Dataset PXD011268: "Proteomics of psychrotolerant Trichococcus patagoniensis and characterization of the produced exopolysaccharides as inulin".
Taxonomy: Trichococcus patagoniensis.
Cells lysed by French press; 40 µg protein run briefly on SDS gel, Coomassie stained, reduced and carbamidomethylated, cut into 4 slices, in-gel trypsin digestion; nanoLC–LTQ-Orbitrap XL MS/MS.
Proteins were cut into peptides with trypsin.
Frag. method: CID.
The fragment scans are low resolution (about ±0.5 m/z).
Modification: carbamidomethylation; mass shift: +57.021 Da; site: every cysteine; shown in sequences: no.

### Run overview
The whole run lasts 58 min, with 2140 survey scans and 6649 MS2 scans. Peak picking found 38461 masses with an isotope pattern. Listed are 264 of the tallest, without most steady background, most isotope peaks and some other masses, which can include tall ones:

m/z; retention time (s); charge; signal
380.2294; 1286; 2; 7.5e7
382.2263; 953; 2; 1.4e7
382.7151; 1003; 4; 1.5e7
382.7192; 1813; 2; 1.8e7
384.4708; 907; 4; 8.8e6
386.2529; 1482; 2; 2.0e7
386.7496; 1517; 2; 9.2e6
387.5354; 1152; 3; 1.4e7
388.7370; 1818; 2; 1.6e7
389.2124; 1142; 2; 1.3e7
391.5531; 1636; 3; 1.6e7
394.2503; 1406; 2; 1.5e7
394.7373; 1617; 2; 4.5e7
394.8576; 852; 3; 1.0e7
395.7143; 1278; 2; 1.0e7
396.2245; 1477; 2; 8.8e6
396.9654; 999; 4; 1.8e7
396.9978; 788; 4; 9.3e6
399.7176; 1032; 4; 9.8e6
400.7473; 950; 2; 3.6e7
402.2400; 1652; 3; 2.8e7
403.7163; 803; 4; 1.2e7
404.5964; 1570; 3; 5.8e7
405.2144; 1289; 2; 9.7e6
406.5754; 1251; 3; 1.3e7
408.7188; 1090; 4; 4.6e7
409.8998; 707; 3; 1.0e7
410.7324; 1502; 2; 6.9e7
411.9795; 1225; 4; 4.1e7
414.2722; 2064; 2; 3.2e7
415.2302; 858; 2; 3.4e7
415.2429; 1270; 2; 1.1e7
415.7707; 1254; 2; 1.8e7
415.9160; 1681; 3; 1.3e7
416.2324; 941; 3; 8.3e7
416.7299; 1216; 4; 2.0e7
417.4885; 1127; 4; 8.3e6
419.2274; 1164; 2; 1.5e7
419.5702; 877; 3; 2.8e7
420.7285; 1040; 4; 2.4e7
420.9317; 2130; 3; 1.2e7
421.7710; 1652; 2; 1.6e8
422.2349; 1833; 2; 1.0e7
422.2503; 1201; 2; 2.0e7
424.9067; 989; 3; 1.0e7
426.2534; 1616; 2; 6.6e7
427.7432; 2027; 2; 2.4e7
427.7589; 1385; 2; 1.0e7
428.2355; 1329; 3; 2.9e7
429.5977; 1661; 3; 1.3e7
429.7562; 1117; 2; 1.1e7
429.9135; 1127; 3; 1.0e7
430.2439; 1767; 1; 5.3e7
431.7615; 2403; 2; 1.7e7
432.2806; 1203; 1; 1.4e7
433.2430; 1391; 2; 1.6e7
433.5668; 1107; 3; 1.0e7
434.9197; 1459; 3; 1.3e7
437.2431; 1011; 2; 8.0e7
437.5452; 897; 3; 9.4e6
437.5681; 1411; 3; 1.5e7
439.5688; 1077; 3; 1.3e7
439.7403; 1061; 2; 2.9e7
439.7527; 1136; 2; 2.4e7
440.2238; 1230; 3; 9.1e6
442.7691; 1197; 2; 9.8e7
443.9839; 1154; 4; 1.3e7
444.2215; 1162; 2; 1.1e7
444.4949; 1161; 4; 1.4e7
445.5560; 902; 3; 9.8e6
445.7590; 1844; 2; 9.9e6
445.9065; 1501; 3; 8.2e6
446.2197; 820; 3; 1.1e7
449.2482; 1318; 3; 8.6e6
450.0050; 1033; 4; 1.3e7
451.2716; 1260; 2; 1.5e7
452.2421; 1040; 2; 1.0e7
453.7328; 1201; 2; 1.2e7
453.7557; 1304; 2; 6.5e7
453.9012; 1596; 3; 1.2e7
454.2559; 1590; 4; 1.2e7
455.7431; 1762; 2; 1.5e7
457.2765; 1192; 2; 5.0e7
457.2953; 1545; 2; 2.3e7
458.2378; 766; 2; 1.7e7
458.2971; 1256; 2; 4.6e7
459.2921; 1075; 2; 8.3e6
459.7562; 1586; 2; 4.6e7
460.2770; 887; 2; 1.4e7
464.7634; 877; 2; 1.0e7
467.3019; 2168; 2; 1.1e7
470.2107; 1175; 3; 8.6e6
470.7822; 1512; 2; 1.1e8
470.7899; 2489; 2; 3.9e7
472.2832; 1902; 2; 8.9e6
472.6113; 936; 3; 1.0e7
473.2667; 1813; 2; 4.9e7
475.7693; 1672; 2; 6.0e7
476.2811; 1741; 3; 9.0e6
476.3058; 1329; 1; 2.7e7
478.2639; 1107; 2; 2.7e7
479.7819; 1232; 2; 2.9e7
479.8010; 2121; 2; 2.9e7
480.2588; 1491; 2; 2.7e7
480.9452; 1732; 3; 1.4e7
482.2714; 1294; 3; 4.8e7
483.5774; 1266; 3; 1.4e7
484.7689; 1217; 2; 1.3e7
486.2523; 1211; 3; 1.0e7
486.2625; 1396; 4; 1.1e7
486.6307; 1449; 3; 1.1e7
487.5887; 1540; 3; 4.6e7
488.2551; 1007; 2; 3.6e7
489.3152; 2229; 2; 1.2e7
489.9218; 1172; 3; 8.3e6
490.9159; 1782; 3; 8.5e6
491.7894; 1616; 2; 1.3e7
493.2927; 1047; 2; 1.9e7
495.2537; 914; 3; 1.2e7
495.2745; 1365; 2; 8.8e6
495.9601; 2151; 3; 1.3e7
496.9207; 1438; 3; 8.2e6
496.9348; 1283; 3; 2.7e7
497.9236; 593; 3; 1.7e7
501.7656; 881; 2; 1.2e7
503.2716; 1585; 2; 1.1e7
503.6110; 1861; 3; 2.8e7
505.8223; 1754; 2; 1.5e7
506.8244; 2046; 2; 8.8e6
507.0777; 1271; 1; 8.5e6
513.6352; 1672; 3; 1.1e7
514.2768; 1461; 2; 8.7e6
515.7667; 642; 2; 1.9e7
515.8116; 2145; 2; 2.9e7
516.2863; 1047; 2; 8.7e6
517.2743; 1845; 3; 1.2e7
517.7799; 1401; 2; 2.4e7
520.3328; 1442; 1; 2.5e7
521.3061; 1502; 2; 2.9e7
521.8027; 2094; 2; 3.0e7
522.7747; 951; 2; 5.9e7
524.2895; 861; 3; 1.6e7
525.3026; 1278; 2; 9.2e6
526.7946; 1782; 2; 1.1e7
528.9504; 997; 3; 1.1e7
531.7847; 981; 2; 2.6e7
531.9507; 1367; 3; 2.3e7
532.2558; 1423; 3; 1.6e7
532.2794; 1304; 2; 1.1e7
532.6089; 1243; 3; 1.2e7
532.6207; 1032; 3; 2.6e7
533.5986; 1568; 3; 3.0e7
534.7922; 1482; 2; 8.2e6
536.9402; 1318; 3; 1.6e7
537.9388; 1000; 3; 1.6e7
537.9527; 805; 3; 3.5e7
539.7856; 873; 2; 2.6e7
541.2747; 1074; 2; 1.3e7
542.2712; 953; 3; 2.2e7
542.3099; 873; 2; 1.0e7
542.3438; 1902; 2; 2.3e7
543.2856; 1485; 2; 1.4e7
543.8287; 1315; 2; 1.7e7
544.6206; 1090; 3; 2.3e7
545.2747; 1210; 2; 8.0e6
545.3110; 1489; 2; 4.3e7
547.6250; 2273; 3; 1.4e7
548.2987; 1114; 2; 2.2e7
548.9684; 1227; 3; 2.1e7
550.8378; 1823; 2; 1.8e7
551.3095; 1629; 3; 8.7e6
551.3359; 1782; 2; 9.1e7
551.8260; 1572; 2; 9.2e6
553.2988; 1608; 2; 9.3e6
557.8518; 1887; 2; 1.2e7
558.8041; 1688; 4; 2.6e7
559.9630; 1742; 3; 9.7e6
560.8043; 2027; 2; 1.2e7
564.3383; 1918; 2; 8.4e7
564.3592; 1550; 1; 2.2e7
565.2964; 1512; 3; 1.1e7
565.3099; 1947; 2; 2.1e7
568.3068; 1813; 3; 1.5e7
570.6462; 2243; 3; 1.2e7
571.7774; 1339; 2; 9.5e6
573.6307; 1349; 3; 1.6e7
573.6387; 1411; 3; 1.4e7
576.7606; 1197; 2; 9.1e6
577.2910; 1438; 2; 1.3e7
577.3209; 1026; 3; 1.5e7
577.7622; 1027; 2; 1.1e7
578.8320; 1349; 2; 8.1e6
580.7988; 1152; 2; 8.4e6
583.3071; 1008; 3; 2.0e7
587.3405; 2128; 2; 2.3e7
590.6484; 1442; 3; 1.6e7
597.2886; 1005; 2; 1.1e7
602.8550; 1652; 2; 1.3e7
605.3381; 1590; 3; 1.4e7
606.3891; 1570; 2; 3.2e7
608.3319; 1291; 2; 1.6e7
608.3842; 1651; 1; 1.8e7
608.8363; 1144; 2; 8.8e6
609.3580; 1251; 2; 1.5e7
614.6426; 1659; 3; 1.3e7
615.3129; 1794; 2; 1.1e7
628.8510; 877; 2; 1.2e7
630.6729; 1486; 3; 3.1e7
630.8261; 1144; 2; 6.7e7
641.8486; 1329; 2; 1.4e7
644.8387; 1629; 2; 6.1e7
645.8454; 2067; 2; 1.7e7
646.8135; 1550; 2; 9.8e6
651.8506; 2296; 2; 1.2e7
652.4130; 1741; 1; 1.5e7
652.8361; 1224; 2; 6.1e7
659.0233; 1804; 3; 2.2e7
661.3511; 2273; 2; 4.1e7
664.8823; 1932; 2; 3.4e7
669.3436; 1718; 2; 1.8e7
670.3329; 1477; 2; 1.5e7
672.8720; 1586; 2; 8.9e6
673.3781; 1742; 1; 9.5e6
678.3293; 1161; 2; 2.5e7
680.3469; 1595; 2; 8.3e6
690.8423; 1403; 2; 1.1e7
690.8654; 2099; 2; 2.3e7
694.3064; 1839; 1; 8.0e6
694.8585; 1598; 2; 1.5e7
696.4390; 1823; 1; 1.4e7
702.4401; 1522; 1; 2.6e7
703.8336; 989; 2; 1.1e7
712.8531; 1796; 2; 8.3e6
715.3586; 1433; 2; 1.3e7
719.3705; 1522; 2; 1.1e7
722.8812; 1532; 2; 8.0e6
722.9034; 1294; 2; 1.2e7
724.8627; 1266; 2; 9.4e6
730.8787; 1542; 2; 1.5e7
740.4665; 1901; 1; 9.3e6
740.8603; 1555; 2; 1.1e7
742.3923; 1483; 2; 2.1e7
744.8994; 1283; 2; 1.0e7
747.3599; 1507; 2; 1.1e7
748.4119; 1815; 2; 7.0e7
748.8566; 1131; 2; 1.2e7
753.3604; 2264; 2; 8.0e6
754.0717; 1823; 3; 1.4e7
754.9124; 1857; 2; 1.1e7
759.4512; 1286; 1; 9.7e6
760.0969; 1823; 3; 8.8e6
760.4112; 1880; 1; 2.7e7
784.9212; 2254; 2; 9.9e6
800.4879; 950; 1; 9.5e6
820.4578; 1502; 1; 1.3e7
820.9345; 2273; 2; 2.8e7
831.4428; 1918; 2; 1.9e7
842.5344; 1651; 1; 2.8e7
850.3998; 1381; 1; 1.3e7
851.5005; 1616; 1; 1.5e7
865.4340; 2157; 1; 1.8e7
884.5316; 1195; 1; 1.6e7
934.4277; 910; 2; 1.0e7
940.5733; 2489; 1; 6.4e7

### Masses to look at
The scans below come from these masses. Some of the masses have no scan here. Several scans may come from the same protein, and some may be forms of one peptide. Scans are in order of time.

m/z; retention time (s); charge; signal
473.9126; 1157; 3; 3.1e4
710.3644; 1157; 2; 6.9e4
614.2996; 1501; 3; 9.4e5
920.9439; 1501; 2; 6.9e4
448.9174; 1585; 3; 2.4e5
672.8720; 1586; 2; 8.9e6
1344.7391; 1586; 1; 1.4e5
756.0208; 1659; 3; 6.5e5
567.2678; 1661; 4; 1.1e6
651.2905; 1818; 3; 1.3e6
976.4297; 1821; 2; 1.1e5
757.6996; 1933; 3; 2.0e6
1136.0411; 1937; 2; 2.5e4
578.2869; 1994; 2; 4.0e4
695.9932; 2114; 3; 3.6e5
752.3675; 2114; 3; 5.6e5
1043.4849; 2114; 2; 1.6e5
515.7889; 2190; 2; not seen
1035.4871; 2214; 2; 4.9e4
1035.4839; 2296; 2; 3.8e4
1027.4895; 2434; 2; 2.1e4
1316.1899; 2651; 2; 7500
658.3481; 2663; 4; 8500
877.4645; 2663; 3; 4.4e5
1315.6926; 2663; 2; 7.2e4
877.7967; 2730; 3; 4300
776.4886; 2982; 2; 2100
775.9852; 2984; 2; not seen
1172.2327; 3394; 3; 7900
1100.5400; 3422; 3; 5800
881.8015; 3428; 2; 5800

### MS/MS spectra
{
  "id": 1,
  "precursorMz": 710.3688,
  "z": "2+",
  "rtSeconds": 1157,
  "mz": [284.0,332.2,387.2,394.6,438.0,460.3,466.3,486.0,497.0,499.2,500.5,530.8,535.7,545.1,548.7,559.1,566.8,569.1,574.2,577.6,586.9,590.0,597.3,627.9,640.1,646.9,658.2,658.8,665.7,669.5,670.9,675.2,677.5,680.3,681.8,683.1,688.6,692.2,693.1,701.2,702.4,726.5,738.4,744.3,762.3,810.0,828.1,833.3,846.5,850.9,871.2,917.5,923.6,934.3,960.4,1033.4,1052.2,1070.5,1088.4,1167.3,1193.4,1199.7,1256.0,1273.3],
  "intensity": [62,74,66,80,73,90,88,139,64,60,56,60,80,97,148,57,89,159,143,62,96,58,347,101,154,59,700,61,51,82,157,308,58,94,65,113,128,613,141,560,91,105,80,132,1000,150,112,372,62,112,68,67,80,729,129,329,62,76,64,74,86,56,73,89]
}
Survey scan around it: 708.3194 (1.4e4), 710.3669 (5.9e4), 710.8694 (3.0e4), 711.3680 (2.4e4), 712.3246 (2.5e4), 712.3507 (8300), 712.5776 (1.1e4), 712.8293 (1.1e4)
Peak annotations: 762.3: y7, 934.3: y9, 658.2: b6, 701.2: precursor-H2O++, 833.3: y8, 597.3: y11++, 1033.4: y10, 675.2: y6, 569.1: b5-H2O, 574.2: y5, 744.3: y7-H2O, 960.4: b9, 460.3: y4, 1193.4: y11, 1070.5: b10-H2O, 332.2: y3, 917.5: y9-NH3, 387.2: b3, 1088.4: b10
Likeliest peptide: LLCVTASTNQNAK
Confidence in the match: confident
Alternative assignments: none

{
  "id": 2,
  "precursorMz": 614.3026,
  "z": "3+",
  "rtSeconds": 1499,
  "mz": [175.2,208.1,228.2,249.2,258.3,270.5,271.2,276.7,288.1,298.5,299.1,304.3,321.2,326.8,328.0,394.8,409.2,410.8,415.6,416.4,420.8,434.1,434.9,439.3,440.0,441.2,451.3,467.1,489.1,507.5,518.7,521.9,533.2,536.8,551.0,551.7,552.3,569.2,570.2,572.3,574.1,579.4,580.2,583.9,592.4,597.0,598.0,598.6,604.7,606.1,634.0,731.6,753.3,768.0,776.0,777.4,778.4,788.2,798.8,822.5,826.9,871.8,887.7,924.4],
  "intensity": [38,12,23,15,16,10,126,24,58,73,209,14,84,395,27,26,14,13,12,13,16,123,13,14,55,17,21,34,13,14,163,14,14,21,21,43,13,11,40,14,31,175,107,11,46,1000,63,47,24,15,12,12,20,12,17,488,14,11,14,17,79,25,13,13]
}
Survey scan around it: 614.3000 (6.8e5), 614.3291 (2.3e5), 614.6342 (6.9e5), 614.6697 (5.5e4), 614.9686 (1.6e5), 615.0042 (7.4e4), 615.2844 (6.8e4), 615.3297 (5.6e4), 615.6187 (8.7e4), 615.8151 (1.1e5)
Peak annotations: 777.4: y15++ or b16++, 271.2: y2-NH3, 434.1: y7++, 826.9: y16++, 175.2: y1, 394.8: b9++
Likeliest peptide: GMVPSGASTGEHEAIELR
Confidence in the match: fairly confident
Alternative assignments: none

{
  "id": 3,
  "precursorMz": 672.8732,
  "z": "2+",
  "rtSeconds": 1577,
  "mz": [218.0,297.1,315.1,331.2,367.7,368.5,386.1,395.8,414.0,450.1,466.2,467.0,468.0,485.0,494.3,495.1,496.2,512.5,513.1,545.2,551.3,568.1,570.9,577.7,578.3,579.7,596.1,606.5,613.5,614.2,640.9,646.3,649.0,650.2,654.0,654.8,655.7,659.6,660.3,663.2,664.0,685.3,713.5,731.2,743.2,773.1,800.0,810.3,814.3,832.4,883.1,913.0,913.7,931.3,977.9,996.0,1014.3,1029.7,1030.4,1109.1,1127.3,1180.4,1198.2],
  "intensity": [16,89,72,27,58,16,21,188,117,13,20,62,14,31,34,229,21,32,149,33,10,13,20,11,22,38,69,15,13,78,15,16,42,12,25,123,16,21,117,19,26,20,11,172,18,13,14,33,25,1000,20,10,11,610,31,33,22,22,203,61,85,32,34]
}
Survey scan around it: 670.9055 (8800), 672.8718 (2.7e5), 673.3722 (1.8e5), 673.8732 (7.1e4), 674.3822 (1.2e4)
Peak annotations: 832.4: y8, 931.3: y9, 495.1: b5-H2O, 1030.4: y10, 395.8: b4-H2O, 731.2: y7, 513.1: b5, 414.0: b4, 660.3: y6, 297.1: b3-H2O, 1127.3: b11, 614.2: b6, 315.1: b3, 596.1: b6-H2O, 579.7: y11++, 545.2: y5, 1180.4: b12-H2O, 485.0: a5, 814.3: y8-H2O, 1014.3: b10, 386.1: a4
Likeliest peptide: EGQVVTADTLIAK
Confidence in the match: confident
Alternative assignments: none

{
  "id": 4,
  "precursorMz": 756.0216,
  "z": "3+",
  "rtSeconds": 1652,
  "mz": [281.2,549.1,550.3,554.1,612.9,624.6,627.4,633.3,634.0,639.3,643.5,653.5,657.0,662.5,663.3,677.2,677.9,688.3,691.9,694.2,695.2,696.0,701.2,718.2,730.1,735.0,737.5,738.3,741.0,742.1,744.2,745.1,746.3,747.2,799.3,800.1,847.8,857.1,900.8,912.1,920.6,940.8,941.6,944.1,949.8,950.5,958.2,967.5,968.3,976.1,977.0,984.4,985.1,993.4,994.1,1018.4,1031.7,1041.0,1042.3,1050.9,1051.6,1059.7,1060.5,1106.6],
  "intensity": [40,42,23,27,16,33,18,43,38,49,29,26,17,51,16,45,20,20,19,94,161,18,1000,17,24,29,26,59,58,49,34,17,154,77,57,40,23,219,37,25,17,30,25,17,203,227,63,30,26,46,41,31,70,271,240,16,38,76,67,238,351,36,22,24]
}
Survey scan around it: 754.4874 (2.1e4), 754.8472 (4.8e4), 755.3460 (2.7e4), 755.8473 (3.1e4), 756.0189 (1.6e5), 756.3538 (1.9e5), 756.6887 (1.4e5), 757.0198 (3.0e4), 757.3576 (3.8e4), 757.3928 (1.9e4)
Peak annotations: 701.2: b18+++, 993.4: b17++, 1050.9: b18++, 857.1: b15++, 949.8: b16++, 695.2: b18-H2O+++, 694.2: y17+++, 281.2: y2, 643.5: b6, 912.1: y15++
Likeliest peptide: SVKEAKPVEKQEEDDWSDF
Confidence in the match: confident
Alternative assignments: none

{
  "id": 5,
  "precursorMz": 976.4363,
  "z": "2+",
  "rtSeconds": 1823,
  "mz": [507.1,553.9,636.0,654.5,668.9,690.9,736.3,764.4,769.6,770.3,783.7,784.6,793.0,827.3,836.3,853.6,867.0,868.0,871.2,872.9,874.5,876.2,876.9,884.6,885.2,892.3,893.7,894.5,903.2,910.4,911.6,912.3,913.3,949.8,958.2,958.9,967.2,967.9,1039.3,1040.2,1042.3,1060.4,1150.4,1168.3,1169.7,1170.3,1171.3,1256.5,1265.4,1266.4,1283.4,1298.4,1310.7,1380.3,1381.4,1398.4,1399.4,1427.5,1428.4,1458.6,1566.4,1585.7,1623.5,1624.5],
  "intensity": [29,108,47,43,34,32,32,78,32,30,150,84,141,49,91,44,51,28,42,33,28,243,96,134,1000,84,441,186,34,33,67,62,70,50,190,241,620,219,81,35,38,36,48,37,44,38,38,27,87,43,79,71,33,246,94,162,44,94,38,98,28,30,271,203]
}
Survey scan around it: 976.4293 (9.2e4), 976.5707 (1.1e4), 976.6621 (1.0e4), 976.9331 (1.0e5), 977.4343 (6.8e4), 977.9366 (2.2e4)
Compared with scan 4, the neutral mass is about 314.18 Da lighter. Shifted by that mass, divided by the ion's charge: that scan's b16++ to 793.0 (b13++ here), b17++ to 836.3 (b14++ here), b18++ to 893.7 (b15++ here).
Peak annotations: 967.2: precursor-H2O++, 893.7: b15++, 1623.5: y13, 1380.3: b12-H2O, 876.2: y14++, 1624.5: y13 isotope, 1398.4: b12, 793.0: b13++, 553.9: y4, 1427.5: y11, 836.3: b14++, 1265.4: b11-H2O, 892.3: b8-H2O, 1039.3: b9, 1283.4: b11, 1298.4: y10, 913.3: y7, 1150.4: b10-H2O, 1399.4: b12 isotope, 1170.3: y9, 1042.3: y8, 1428.4: y11 isotope, 1168.3: b10, 1040.2: b9 isotope, 668.9: y5, 910.4: b8, 507.1: b5-H2O, 1566.4: b13-H2O
Likeliest peptide: EAKPVEKQEEDDWSDF
Confidence in the match: confident
Alternative assignments: none

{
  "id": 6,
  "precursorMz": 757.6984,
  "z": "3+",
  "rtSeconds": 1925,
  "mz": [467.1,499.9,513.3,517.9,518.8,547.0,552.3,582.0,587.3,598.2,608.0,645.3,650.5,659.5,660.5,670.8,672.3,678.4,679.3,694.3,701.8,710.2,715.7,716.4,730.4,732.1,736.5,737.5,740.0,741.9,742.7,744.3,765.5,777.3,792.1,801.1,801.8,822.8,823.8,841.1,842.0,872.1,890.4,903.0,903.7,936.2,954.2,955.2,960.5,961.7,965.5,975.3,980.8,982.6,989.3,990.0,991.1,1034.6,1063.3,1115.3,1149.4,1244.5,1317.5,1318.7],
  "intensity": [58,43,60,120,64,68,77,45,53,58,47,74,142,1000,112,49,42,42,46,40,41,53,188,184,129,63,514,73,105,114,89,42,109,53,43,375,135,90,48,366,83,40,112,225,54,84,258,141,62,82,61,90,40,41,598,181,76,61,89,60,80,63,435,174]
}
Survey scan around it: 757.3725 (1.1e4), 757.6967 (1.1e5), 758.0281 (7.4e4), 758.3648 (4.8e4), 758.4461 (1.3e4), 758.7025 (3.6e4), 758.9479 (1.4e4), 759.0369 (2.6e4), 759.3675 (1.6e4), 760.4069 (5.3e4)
Peak annotations: 659.5: y13++, 989.3: y20++, 1317.5: y13, 801.1: y16++, 841.1: b8, 954.2: b9, 903.0: y18++, 715.7: y14++, 1318.7: y13 isotope, 955.2: b9 isotope, 517.9: y10++, 741.9: b7, 765.5: y15++, 1063.3: b21++, 936.2: b9-H2O, 842.0: b8 isotope, 1149.4: y11, 467.1: b4, 587.3: y6
Likeliest peptide: M[+15.9949]M[+15.9949]GDGFAVIPADGNIYSPAKGK
Confidence in the match: confident
Alternative assignments: none

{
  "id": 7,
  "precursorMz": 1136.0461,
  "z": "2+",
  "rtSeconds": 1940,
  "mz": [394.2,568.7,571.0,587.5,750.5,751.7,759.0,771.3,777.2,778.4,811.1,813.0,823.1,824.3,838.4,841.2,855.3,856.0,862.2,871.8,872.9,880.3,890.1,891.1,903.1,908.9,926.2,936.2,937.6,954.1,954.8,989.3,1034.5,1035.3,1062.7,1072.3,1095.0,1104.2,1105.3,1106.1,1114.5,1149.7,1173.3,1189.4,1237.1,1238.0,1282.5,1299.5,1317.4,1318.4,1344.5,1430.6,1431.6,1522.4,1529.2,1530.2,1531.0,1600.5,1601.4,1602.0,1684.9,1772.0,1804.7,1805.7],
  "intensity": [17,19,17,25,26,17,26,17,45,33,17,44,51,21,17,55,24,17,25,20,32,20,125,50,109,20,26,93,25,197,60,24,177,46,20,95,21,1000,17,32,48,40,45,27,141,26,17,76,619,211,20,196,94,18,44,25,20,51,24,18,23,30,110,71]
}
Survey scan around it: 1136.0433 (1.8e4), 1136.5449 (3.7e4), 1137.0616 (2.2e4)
The same neutral mass as scan 6, in a different charge state and at about the same time. Shared peaks include scan 6's b8, b9, y13 and y18++.
Peak annotations: 1104.2: b11-H2O, 1317.4: y13, 1318.4: y13 isotope, 954.1: b9, 1430.6: y14, 1034.5: y10 or b20++, 1237.1: b12, 1804.7: y18, 903.1: y18++, 1431.6: y14 isotope, 936.2: b9-H2O, 1299.5: y13-H2O, 1805.7: y18 isotope, 841.2: b8, 823.1: b8-H2O, 1600.5: y16, 813.0: a8, 926.2: a9, 1238.0: b12 isotope, 1601.4: y16 isotope, 1105.3: b11-H2O isotope
Likeliest peptide: M[+15.9949]M[+15.9949]GDGFAVIPADGNIYSPAKGK
Confidence in the match: confident
Alternative assignments: none

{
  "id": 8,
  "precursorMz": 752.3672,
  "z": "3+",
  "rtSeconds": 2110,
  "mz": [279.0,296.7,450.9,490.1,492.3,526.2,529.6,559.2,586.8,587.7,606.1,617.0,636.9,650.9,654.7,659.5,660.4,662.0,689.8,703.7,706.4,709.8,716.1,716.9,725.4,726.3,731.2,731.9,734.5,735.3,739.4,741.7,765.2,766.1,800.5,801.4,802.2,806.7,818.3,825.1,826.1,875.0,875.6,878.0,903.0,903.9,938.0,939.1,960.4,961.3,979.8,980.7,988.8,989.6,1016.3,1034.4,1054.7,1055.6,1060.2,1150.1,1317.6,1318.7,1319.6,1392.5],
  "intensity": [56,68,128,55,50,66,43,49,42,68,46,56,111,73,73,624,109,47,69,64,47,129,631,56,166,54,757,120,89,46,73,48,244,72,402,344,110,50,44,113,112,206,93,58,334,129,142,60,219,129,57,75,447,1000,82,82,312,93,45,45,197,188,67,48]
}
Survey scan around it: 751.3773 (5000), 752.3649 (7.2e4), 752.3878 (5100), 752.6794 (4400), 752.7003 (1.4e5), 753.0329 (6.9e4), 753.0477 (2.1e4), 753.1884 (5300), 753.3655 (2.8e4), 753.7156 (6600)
Against scan 6, the neutral mass is about 15.99 Da lighter. The peaks in common include scan 6's y13, y13++, y14++, y15++, y18++ and y20++. Moved by the same mass: that scan's b4 to 450.9, b8 to 825.1, b9 to 938.0.
Peak annotations: 716.1: y14++, 659.5: y13++, 988.8: y20++, 800.5: y16++, 903.0: y18++, 1054.7: b21++ or y21++, 765.2: y15++, 960.4: y19++ or y9-NH3, 1317.6: y13, 1318.7: y13 isotope, 938.0: b9, 450.9: b4, 825.1: b8, 636.9: b6-H2O, 1034.4: y10, 1016.3: y10-H2O, 939.1: b9 isotope, 979.8: y20-H2O++, 279.0: b2, 490.1: b5-H2O, 1392.5: b14
Likeliest peptide: M[+15.9949]MGDGFAVIPADGNIYSPAKGK
Confidence in the match: leaning
Alternative assignments: MM[+15.9949]GDGFAVIPADGNIYSPAKGK - doubtful

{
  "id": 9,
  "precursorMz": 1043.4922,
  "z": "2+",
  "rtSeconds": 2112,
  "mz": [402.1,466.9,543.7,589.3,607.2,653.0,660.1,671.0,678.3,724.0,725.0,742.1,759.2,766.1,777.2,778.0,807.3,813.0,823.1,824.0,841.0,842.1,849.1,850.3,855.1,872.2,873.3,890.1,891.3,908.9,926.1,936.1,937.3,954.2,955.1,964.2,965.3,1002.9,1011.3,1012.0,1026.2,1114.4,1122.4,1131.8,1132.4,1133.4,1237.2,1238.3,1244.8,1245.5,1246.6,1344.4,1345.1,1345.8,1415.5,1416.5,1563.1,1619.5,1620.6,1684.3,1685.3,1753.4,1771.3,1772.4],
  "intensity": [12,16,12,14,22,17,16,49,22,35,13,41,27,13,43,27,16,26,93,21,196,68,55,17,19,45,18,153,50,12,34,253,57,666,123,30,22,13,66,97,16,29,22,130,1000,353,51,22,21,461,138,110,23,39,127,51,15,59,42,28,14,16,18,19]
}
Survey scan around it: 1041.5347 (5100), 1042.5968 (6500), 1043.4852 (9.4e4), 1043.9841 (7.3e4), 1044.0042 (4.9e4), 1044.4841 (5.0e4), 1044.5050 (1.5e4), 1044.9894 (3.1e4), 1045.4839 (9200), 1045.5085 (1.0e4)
Relative to scan 6, the neutral mass is about 185.10 Da lighter. Recurring here: scan 6's b7, b8 and b9. Moved by the same mass: scan 6's y11 to 964.2 (y9 here), y13 to 1132.4 (y11 here).
Peak annotations: 1132.4: y11, 954.2: b9, 1245.5: y12, 1133.4: y11 isotope, 936.1: b9-H2O, 841.0: b8, 1246.6: y12 isotope, 1415.5: y14, 955.1: b9 isotope, 1344.4: y13, 823.1: b8-H2O, 842.1: b8 isotope, 1619.5: y16, 937.3: b9-H2O isotope, 849.1: y8, 1416.5: y14 isotope, 1237.2: b12, 671.0: b6, 1620.6: y16 isotope, 742.1: b7, 724.0: b7-H2O, 926.1: a9, 964.2: y9, 1114.4: y11-H2O, 1684.3: b16, 813.0: a8, 1238.3: b12 isotope, 1122.4: b11, 678.3: y6, 965.3: y9 isotope, 824.0: b8-H2O isotope, 653.0: b6-H2O, 850.3: y8 isotope, 1685.3: b16 isotope, 725.0: b7-H2O isotope
Likeliest peptide: M[+15.9949]M[+15.9949]GDGFAVIPADGNIYSPAK
Confidence in the match: confident
Alternative assignments: none

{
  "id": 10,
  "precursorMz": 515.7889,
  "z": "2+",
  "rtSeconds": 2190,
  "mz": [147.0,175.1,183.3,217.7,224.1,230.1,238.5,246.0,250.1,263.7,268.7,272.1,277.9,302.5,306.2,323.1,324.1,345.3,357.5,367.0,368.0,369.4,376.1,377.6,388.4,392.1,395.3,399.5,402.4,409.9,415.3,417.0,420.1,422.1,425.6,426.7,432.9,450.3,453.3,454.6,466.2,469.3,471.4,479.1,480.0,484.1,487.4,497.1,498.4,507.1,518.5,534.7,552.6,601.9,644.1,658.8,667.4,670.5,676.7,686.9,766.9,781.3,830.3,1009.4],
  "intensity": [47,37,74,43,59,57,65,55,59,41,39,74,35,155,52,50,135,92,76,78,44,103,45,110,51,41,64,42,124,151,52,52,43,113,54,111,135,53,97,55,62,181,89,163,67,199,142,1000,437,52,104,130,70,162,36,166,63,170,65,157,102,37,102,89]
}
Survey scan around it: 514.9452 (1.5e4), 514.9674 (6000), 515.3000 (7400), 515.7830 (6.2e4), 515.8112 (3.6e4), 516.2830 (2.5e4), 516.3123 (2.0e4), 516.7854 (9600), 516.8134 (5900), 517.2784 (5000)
Peak annotations: nothing assigned
Likeliest peptide: unassigned

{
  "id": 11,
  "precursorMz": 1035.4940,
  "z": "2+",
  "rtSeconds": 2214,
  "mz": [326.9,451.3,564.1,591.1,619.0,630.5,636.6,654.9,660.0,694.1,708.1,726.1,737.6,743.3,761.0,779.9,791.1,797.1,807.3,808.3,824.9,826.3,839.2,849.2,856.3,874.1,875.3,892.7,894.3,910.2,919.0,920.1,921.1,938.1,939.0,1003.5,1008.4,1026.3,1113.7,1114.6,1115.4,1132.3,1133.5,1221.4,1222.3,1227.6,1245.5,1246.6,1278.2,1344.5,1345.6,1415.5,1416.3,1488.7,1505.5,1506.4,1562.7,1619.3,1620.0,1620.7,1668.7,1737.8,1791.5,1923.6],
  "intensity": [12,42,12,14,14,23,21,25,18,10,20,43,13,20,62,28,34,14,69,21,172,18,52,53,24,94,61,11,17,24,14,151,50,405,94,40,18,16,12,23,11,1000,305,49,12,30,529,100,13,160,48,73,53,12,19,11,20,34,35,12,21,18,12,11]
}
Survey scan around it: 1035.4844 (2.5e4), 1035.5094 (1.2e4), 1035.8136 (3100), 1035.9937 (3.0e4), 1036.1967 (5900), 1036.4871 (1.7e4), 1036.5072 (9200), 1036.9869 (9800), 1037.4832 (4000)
Against scan 9, this peptide measures about 16.00 Da lighter. Shared peaks include that scan's y8, y11, y12, y13 and y14. Shifted by that mass: scan 9's b6 to 654.9, b7 to 726.1, b8 to 824.9, b9 to 938.1, b12 to 1221.4.
Peak annotations: 1132.3: y11, 1245.5: y12, 938.1: b9, 824.9: b8, 1344.5: y13, 920.1: b9-H2O, 1246.6: y12 isotope, 939.0: b9 isotope, 1415.5: y14, 807.3: b8-H2O, 849.2: y8, 1416.3: y14 isotope, 921.1: b9-H2O isotope, 1221.4: b12, 1345.6: y13 isotope, 726.1: b7, 1227.6: y12-H2O, 654.9: b6, 910.2: a9, 1114.6: y11-H2O, 1668.7: b16, 808.3: b8-H2O isotope, 708.1: b7-H2O, 1562.7: y15, 1505.5: b15, 1222.3: b12 isotope, 1506.4: b15 isotope
Likeliest peptide: M[+15.9949]MGDGFAVIPADGNIYSPAK
Confidence in the match: tentative
Alternative assignments: MM[+15.9949]GDGFAVIPADGNIYSPAK - tentative

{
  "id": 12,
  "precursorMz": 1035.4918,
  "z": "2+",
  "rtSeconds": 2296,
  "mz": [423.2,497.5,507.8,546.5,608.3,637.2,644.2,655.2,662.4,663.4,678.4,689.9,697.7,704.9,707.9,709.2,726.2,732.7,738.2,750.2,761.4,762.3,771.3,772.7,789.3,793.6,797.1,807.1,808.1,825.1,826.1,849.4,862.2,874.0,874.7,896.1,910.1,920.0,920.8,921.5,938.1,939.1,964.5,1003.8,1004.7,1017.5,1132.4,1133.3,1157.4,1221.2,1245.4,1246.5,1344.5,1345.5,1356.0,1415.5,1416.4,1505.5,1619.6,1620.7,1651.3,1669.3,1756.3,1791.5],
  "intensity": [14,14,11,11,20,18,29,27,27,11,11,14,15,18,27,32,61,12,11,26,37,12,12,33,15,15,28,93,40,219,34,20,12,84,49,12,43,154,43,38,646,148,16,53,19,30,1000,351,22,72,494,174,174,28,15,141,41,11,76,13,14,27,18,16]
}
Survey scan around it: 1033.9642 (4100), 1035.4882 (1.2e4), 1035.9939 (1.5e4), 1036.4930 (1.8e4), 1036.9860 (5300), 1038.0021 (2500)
Against scan 9, the neutral mass is about 16.00 Da lighter. The peaks in common include that scan's y8, y11, y12, y13, y14 and y16. Moved by the same mass: that scan's b6 to 655.2, b7 to 726.2, b8 to 825.1, b9 to 938.1, b12 to 1221.2.
Peak annotations: 1132.4: y11, 938.1: b9, 1245.4: y12, 1133.3: y11 isotope, 825.1: b8, 1246.5: y12 isotope, 1344.5: y13, 920.0: b9-H2O, 939.1: b9 isotope, 1415.5: y14, 807.1: b8-H2O, 1619.6: y16, 1221.2: b12, 726.2: b7, 910.1: a9, 1416.4: y14 isotope, 808.1: b8-H2O isotope, 826.1: b8 isotope, 772.7: y15-H2O++, 1345.5: y13 isotope, 797.1: a8, 655.2: b6, 849.4: y8, 1620.7: y16 isotope, 1505.5: b15
Likeliest peptide: M[+15.9949]MGDGFAVIPADGNIYSPAK
Confidence in the match: leaning
Alternative assignments: MM[+15.9949]GDGFAVIPADGNIYSPAK - doubtful

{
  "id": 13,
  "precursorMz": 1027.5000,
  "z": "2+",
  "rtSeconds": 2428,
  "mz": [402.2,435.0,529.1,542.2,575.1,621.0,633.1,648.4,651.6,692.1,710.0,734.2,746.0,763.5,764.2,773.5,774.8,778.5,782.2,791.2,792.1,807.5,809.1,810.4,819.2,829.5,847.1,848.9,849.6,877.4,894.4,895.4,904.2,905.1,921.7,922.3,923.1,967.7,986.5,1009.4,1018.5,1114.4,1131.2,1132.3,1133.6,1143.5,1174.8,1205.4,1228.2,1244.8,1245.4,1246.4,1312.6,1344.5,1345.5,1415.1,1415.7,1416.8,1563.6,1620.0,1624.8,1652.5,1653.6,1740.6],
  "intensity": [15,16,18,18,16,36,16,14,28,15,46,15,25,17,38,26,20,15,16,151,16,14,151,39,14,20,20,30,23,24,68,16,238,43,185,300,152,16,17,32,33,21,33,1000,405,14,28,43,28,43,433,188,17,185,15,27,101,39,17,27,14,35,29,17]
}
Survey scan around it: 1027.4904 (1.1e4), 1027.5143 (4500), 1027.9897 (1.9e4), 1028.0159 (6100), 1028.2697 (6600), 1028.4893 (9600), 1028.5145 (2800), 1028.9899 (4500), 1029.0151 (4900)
Relative to scan 9, the neutral mass is about 31.98 Da lighter. The peaks in common include scan 9's y11, y12, y13 and y14. Shifted by that mass: that scan's b7 to 710.0, b8 to 809.1, b9 to 922.3, b12 to 1205.4, b16 to 1652.5.
Peak annotations: 1132.3: y11, 1245.4: y12, 922.3: b9, 904.2: b9-H2O, 1246.4: y12 isotope, 1344.5: y13, 923.1: b9 isotope, 809.1: b8, 791.2: b8-H2O, 1415.7: y14, 894.4: a9, 710.0: b7, 1205.4: b12, 905.1: b9-H2O isotope, 1416.8: y14 isotope, 810.4: y16++, 621.0: b6-H2O, 1652.5: b16, 1653.6: b16 isotope, 1114.4: y11-H2O, 792.1: b8-H2O isotope, 1345.5: y13 isotope
Likeliest peptide: MMGDGFAVIPADGNIYSPAK
Confidence in the match: fairly confident
Alternative assignments: none

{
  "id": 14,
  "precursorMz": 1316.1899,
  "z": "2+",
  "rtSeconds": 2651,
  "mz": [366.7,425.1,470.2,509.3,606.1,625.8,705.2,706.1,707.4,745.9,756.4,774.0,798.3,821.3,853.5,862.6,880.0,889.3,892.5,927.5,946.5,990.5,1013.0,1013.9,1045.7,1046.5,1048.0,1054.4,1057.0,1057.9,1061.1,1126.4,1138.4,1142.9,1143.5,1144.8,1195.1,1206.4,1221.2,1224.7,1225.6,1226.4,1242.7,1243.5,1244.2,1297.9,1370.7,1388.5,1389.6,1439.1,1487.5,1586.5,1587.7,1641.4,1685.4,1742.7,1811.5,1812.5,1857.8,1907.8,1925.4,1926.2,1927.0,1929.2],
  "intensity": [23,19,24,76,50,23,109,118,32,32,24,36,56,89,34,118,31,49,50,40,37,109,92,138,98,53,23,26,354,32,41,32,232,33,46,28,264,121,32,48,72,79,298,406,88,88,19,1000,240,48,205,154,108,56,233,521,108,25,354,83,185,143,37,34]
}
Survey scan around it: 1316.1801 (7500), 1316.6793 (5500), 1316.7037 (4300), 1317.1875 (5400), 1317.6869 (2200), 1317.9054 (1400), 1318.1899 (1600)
Peak annotations: 1388.5: y13, 1742.7: y17, 1243.5: b12, 1057.0: y21++, 1857.8: y18, 1242.7: y24-H2O++, 1195.1: y23++, 1389.6: y13 isotope, 1138.4: y22++, 1487.5: y14, 1586.5: y15, 1013.9: y20++, 990.5: y9, 705.2: y6, 1811.5: b18, 1587.7: y15 isotope, 1226.4: b12-NH3, 1225.6: b12-H2O, 606.1: b5, 889.3: b8, 946.5: b9, 774.0: b7, 1126.4: b11-H2O, 1812.5: b18 isotope, 756.4: b7-H2O, 1048.0: y21-H2O++, 1370.7: y13-H2O
Likeliest peptide: EILYSPAN[+0.9840]GVVVPVSDVADPVFSQK
Confidence in the match: confident
Alternative assignments: none

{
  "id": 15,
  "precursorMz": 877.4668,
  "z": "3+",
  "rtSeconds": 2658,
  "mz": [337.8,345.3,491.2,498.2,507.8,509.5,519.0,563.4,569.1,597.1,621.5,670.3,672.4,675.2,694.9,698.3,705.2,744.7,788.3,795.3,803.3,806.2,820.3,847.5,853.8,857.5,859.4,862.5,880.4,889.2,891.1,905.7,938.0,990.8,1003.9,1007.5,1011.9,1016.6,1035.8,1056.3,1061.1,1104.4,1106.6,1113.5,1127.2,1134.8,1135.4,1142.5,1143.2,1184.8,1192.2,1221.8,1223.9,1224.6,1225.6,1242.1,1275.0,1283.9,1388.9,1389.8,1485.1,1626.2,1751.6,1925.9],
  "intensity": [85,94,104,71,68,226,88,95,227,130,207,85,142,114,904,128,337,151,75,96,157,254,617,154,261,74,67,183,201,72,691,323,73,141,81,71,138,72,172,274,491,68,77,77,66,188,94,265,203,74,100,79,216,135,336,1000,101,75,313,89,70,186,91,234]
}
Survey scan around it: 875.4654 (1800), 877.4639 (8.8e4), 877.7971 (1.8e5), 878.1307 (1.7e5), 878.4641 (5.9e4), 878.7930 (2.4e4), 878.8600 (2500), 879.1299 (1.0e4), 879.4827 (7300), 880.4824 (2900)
Peak annotations: 694.9: y13++, 891.1: y8, 820.3: y7, 1061.1: b21++, 705.2: y6, 905.7: b18++, 1388.9: y13, 1056.3: y21++, 1925.9: b19, 1134.8: b22++, 803.3: y7-NH3, 744.7: y14++, 1011.9: b20++, 1224.6: b12-H2O, 597.1: y11++, 491.2: y4-H2O or a4, 1389.8: y13 isotope, 519.0: b4, 670.3: b13++
Likeliest peptide: EILYSPANGVVVPVSDVADPVFSQK
Confidence in the match: fairly confident
Alternative assignments: none

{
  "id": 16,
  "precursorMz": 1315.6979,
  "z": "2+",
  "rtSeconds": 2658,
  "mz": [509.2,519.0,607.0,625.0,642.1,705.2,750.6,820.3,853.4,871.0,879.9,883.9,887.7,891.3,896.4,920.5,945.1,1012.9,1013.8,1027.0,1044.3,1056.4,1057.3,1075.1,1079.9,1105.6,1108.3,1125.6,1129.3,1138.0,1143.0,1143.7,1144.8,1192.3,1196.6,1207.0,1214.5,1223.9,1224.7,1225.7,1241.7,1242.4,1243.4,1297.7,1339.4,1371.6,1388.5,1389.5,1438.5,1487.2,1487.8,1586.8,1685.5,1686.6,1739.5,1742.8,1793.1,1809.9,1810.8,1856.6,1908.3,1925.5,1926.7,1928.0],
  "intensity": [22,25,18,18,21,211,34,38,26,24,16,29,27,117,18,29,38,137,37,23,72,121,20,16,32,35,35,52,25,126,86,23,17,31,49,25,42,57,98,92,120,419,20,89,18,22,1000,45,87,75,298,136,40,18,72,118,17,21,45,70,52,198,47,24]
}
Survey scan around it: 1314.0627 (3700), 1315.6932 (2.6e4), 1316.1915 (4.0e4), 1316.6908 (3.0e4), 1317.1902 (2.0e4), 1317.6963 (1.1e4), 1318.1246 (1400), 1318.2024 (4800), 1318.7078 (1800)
The same neutral mass as scan 15, in a different charge state and at about the same time. Shared peaks include that scan's b4, y6, y7, y8, y13 and y21++.
Peak annotations: 1388.5: y13, 1242.4: b12, 1487.8: y14, 705.2: y6, 1012.9: y20++, 1586.8: y15, 1138.0: y22++, 1056.4: y21++, 1742.8: y17, 891.3: y8, 1224.7: b12-H2O, 1225.7: b12-H2O isotope, 1438.5: b14, 1044.3: b10, 1389.5: y13 isotope, 1810.8: b18, 1214.5: a12, 1685.5: y16, 820.3: y7, 1105.6: y10, 1192.3: y11, 519.0: b4, 1928.0: y19, 871.0: b8-NH3, 509.2: y4, 1243.4: b12 isotope, 1686.6: y16 isotope
Likeliest peptide: EILYSPANGVVVPVSDVADPVFSQK
Confidence in the match: confident
Alternative assignments: none

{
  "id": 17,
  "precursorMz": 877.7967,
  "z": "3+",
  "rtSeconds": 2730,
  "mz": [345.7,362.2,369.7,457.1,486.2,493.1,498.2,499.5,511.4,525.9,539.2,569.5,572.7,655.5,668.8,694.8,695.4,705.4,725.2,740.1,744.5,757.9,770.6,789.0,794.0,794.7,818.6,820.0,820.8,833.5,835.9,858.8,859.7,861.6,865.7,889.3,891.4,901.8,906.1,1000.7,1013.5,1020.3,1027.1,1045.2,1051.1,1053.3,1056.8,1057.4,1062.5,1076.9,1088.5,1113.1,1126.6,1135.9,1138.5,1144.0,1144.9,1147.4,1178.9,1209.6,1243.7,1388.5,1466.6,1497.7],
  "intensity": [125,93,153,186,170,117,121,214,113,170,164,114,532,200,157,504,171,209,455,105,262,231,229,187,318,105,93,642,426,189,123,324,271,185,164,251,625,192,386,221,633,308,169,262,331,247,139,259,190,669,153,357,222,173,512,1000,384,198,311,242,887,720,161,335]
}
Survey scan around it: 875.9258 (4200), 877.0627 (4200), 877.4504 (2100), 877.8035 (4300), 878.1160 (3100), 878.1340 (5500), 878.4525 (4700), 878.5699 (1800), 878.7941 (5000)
Same neutral mass as scan 14, at another charge. Shared peaks include scan 14's b8, y6, y13, y20++, y21++ and y22++.
Peak annotations: 1388.5: y13, 1013.5: y20++, 891.4: y8, 1138.5: y22++, 694.8: y13++, 794.0: y15++, 1178.9: b23++, 744.5: y14++, 1057.4: y21++, 889.3: b8, 1053.3: b21-H2O++, 1126.6: b11-H2O or b22-H2O++, 705.4: y6, 1062.5: b21++, 1135.9: b22++, 1088.5: y10-NH3, 362.2: y3
Likeliest peptide: EILYSPAN[+0.9840]GVVVPVSDVADPVFSQK
Confidence in the match: fairly confident
Alternative assignments: none

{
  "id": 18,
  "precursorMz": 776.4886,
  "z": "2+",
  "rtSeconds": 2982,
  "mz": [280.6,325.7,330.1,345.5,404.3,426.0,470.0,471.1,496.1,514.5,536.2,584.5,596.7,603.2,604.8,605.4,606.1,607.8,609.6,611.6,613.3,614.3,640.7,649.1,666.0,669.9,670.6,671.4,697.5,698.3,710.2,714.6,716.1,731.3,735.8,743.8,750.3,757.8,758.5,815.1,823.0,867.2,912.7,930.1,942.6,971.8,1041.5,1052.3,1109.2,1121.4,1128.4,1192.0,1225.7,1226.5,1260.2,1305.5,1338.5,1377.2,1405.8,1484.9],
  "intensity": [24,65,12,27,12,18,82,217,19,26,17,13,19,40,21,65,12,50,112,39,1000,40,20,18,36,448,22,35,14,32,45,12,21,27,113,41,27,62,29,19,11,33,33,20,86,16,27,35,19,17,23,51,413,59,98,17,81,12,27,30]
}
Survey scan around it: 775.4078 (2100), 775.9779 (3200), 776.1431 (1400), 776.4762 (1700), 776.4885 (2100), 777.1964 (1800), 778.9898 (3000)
Peak annotations: 613.3: y12++, 669.9: y13++, 1225.7: y12, 609.6: b6, 942.6: y9, 1338.5: y13, 1041.5: y10
Likeliest peptide: IVLPSVGNEVIALVK with an M+1 precursor
Confidence in the match: confident
Alternative assignments: none

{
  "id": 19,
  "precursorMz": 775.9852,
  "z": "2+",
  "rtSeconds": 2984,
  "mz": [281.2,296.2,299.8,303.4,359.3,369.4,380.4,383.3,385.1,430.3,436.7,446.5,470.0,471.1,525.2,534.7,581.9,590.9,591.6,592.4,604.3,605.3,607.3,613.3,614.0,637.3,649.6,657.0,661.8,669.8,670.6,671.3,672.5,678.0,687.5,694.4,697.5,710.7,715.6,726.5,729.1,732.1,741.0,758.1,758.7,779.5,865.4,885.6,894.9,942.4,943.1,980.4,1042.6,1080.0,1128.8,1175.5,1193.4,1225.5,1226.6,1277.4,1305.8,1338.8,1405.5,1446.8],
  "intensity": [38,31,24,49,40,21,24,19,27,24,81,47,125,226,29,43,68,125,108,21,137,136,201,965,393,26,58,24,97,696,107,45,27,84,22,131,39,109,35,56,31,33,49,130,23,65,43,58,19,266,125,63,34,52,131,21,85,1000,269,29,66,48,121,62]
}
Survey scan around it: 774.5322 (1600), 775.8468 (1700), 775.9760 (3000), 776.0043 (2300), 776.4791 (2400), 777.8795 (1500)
Peak annotations: 1225.5: y12, 613.3: y12++, 669.8: y13++, 1226.6: y12 isotope, 942.4: y9, 604.3: y12-H2O++, 1128.8: y11, 1305.8: b13, 980.4: a10, 1338.8: y13, 359.3: y3, 525.2: y5-H2O, 430.3: y4, 1175.5: b12-NH3
Likeliest peptide: IVLPSVGNEVIALVK
Confidence in the match: fairly confident
Alternative assignments: none

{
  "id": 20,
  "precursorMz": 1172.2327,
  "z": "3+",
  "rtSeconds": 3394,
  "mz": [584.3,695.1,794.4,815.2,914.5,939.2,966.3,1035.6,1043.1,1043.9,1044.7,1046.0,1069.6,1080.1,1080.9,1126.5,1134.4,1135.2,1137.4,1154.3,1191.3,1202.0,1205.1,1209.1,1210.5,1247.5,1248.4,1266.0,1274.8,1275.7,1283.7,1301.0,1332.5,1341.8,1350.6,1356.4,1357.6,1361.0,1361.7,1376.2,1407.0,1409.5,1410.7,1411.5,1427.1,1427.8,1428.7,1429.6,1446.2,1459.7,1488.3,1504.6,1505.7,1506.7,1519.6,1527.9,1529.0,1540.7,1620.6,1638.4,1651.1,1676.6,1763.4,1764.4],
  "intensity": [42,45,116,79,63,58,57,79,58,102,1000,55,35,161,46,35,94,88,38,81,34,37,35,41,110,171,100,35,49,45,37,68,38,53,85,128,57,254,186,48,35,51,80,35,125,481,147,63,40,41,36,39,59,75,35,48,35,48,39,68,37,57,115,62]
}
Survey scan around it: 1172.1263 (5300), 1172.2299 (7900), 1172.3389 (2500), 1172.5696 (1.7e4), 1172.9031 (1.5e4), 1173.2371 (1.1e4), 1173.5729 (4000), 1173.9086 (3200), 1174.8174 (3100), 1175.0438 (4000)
Peak annotations: 1044.7: y19++, 1427.8: b15, 1361.0: y26++, 1247.5: y11, 1080.1: y20++, 1428.7: b15 isotope, 1356.4: b14, 794.4: b8, 1210.5: y23++, 1248.4: y11 isotope, 1134.4: b23++ or b12-H2O, 1350.6: b27++, 1154.3: b24-H2O++ or b24-NH3++, 1410.7: y27++, 1301.0: b26++, 914.5: y8, 1505.7: y13, 1357.6: b14 isotope, 966.3: b10, 1409.5: b15-H2O, 695.1: b7, 1446.2: y28++, 1332.5: y25++, 1407.0: b28++, 1191.3: b13-H2O
Likeliest peptide: SKGYSTAVGDEGGFAPNLGSNEEGFEVIIEAIEK
Confidence in the match: confident
Alternative assignments: none

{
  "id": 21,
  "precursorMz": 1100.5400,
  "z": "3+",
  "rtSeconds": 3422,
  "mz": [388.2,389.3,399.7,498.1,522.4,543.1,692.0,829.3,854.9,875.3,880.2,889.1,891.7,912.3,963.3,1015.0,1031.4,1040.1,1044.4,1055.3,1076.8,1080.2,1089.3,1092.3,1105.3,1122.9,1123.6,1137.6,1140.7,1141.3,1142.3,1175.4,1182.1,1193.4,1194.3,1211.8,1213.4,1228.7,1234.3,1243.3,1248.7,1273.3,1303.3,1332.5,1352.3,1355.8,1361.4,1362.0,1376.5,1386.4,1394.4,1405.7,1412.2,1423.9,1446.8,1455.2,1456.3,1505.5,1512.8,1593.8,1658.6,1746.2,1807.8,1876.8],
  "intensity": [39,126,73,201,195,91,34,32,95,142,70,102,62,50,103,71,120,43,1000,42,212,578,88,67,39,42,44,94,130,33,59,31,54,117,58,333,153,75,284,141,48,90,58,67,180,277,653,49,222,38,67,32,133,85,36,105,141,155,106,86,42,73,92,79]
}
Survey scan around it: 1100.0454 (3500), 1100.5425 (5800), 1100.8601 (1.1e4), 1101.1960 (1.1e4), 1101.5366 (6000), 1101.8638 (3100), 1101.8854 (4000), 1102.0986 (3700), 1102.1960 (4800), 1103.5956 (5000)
Relative to scan 20, this peptide measures about 215.08 Da lighter. Recurring here: that scan's y13, y19++, y20++, y25++ and y26++. Moved by the same mass, divided by the ion's charge: that scan's b14 to 1141.3 (b12 here), b26++ to 1193.4 (b24++ here), b27++ to 1243.3 (b25++ here).
Peak annotations: 1044.4: y19++, 1361.4: y26++, 1080.2: y20++, 1234.3: b25-H2O++ or b25-NH3++, 1355.8: b27++, 1376.5: y12, 522.4: y9++, 1505.5: y13, 1243.3: b25++, 1456.3: b29++, 389.3: y3, 1193.4: b24++, 1512.8: b30++, 1876.8: y17, 880.2: b9, 1332.5: y25++, 1182.1: y22++, 1055.3: b22++, 1141.3: b12
Likeliest peptide: GYSTAVGDEGGFAPNLGSNEEGFEVIIEAIEK
Confidence in the match: fairly confident
Alternative assignments: none

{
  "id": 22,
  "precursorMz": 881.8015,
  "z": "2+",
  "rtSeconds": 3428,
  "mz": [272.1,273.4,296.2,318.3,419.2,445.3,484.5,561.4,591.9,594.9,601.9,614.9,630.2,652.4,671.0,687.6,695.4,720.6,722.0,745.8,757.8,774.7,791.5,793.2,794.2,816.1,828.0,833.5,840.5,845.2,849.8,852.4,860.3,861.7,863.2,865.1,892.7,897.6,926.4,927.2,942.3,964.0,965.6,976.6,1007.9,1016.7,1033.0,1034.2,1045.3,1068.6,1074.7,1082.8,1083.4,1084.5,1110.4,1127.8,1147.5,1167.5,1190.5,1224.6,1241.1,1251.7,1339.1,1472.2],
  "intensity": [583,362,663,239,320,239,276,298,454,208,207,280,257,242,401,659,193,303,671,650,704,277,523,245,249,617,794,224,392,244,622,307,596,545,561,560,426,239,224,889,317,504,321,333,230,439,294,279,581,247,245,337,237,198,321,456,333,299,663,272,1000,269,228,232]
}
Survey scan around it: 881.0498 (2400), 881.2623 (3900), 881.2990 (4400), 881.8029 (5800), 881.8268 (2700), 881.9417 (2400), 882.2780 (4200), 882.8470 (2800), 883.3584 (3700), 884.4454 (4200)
Peak annotations: nothing assigned
Likeliest peptide: no reliable match

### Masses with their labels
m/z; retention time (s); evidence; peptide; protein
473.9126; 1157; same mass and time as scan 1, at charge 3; LLCVTASTNQNAK; Nuclease SbcCD subunit C (A0A2T5IBM3)
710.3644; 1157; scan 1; LLCVTASTNQNAK; Nuclease SbcCD subunit C (A0A2T5IBM3)
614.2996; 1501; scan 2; GMVPSGASTGEHEAIELR; eno
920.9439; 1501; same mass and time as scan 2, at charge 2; GMVPSGASTGEHEAIELR; eno
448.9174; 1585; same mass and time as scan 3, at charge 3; EGQVVTADTLIAK; PTS system glucose-specific IIA component (A0A2T5IN44)
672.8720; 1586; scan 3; EGQVVTADTLIAK; PTS system glucose-specific IIA component (A0A2T5IN44)
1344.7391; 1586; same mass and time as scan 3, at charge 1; EGQVVTADTLIAK; PTS system glucose-specific IIA component (A0A2T5IN44)
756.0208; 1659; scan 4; SVKEAKPVEKQEEDDWSDF; Phage shock protein C (PspC) family protein (A0A2T5IMG1)
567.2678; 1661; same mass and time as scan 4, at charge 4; SVKEAKPVEKQEEDDWSDF; Phage shock protein C (PspC) family protein (A0A2T5IMG1)
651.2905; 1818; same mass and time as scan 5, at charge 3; EAKPVEKQEEDDWSDF; Phage shock protein C (PspC) family protein (A0A2T5IMG1)
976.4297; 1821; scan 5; EAKPVEKQEEDDWSDF; Phage shock protein C (PspC) family protein (A0A2T5IMG1)
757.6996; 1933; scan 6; M[+15.9949]M[+15.9949]GDGFAVIPADGNIYSPAKGK; PTS system glucose-specific IIA component (A0A2T5IN44)
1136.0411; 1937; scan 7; M[+15.9949]M[+15.9949]GDGFAVIPADGNIYSPAKGK; PTS system glucose-specific IIA component (A0A2T5IN44)
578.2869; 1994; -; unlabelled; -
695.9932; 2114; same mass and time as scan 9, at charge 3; M[+15.9949]M[+15.9949]GDGFAVIPADGNIYSPAK; PTS system glucose-specific IIA component (A0A2T5IN44)
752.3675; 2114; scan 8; M[+15.9949]MGDGFAVIPADGNIYSPAKGK (site uncertain); PTS system glucose-specific IIA component (A0A2T5IN44)
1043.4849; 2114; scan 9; M[+15.9949]M[+15.9949]GDGFAVIPADGNIYSPAK; PTS system glucose-specific IIA component (A0A2T5IN44)
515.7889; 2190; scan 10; unlabelled; -
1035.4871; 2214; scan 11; M[+15.9949]MGDGFAVIPADGNIYSPAK (site uncertain); PTS system glucose-specific IIA component (A0A2T5IN44)
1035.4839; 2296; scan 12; M[+15.9949]MGDGFAVIPADGNIYSPAK (site uncertain); PTS system glucose-specific IIA component (A0A2T5IN44)
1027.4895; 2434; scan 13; MMGDGFAVIPADGNIYSPAK; PTS system glucose-specific IIA component (A0A2T5IN44)
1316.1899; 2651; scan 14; EILYSPAN[+0.9840]GVVVPVSDVADPVFSQK; PTS system glucose-specific IIA component (A0A2T5IN44)
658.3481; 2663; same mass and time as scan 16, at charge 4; EILYSPANGVVVPVSDVADPVFSQK; PTS system glucose-specific IIA component (A0A2T5IN44)
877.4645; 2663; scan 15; EILYSPANGVVVPVSDVADPVFSQK; PTS system glucose-specific IIA component (A0A2T5IN44)
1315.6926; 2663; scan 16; EILYSPANGVVVPVSDVADPVFSQK; PTS system glucose-specific IIA component (A0A2T5IN44)
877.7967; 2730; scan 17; EILYSPAN[+0.9840]GVVVPVSDVADPVFSQK; PTS system glucose-specific IIA component (A0A2T5IN44)
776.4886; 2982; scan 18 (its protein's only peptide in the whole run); IVLPSVGNEVIALVK with an M+1 precursor; Amino acid ABC transporter membrane protein (PAAT family) (A0A2T5IR68) (rests on one peptide)
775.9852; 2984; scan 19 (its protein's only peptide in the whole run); IVLPSVGNEVIALVK; Amino acid ABC transporter membrane protein (PAAT family) (A0A2T5IR68) (rests on one peptide)
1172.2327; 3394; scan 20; SKGYSTAVGDEGGFAPNLGSNEEGFEVIIEAIEK; eno
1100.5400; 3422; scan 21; GYSTAVGDEGGFAPNLGSNEEGFEVIIEAIEK; eno
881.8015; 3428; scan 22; unlabelled; -

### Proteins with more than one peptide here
- Scans 2, 20 and 21: 3 peptides of Enolase (eno, A0A2T5IN80). These scans cover residues 35-52 and 195-228 of its 432 residues.
- Scans 3, 6, 7, 8, 9, 11, 12, 13, 14, 15, 16 and 17: 4 peptides of PTS system glucose-specific IIA component (C8U37_105127, A0A2T5IN44). These scans cover residues 19-65 and 108-120 of its 169 residues.
- Scans 4 and 5: 2 peptides of Phage shock protein C (PspC) family protein (C8U37_106139, A0A2T5IMG1). These scans cover residues 87-105 of its 105 residues.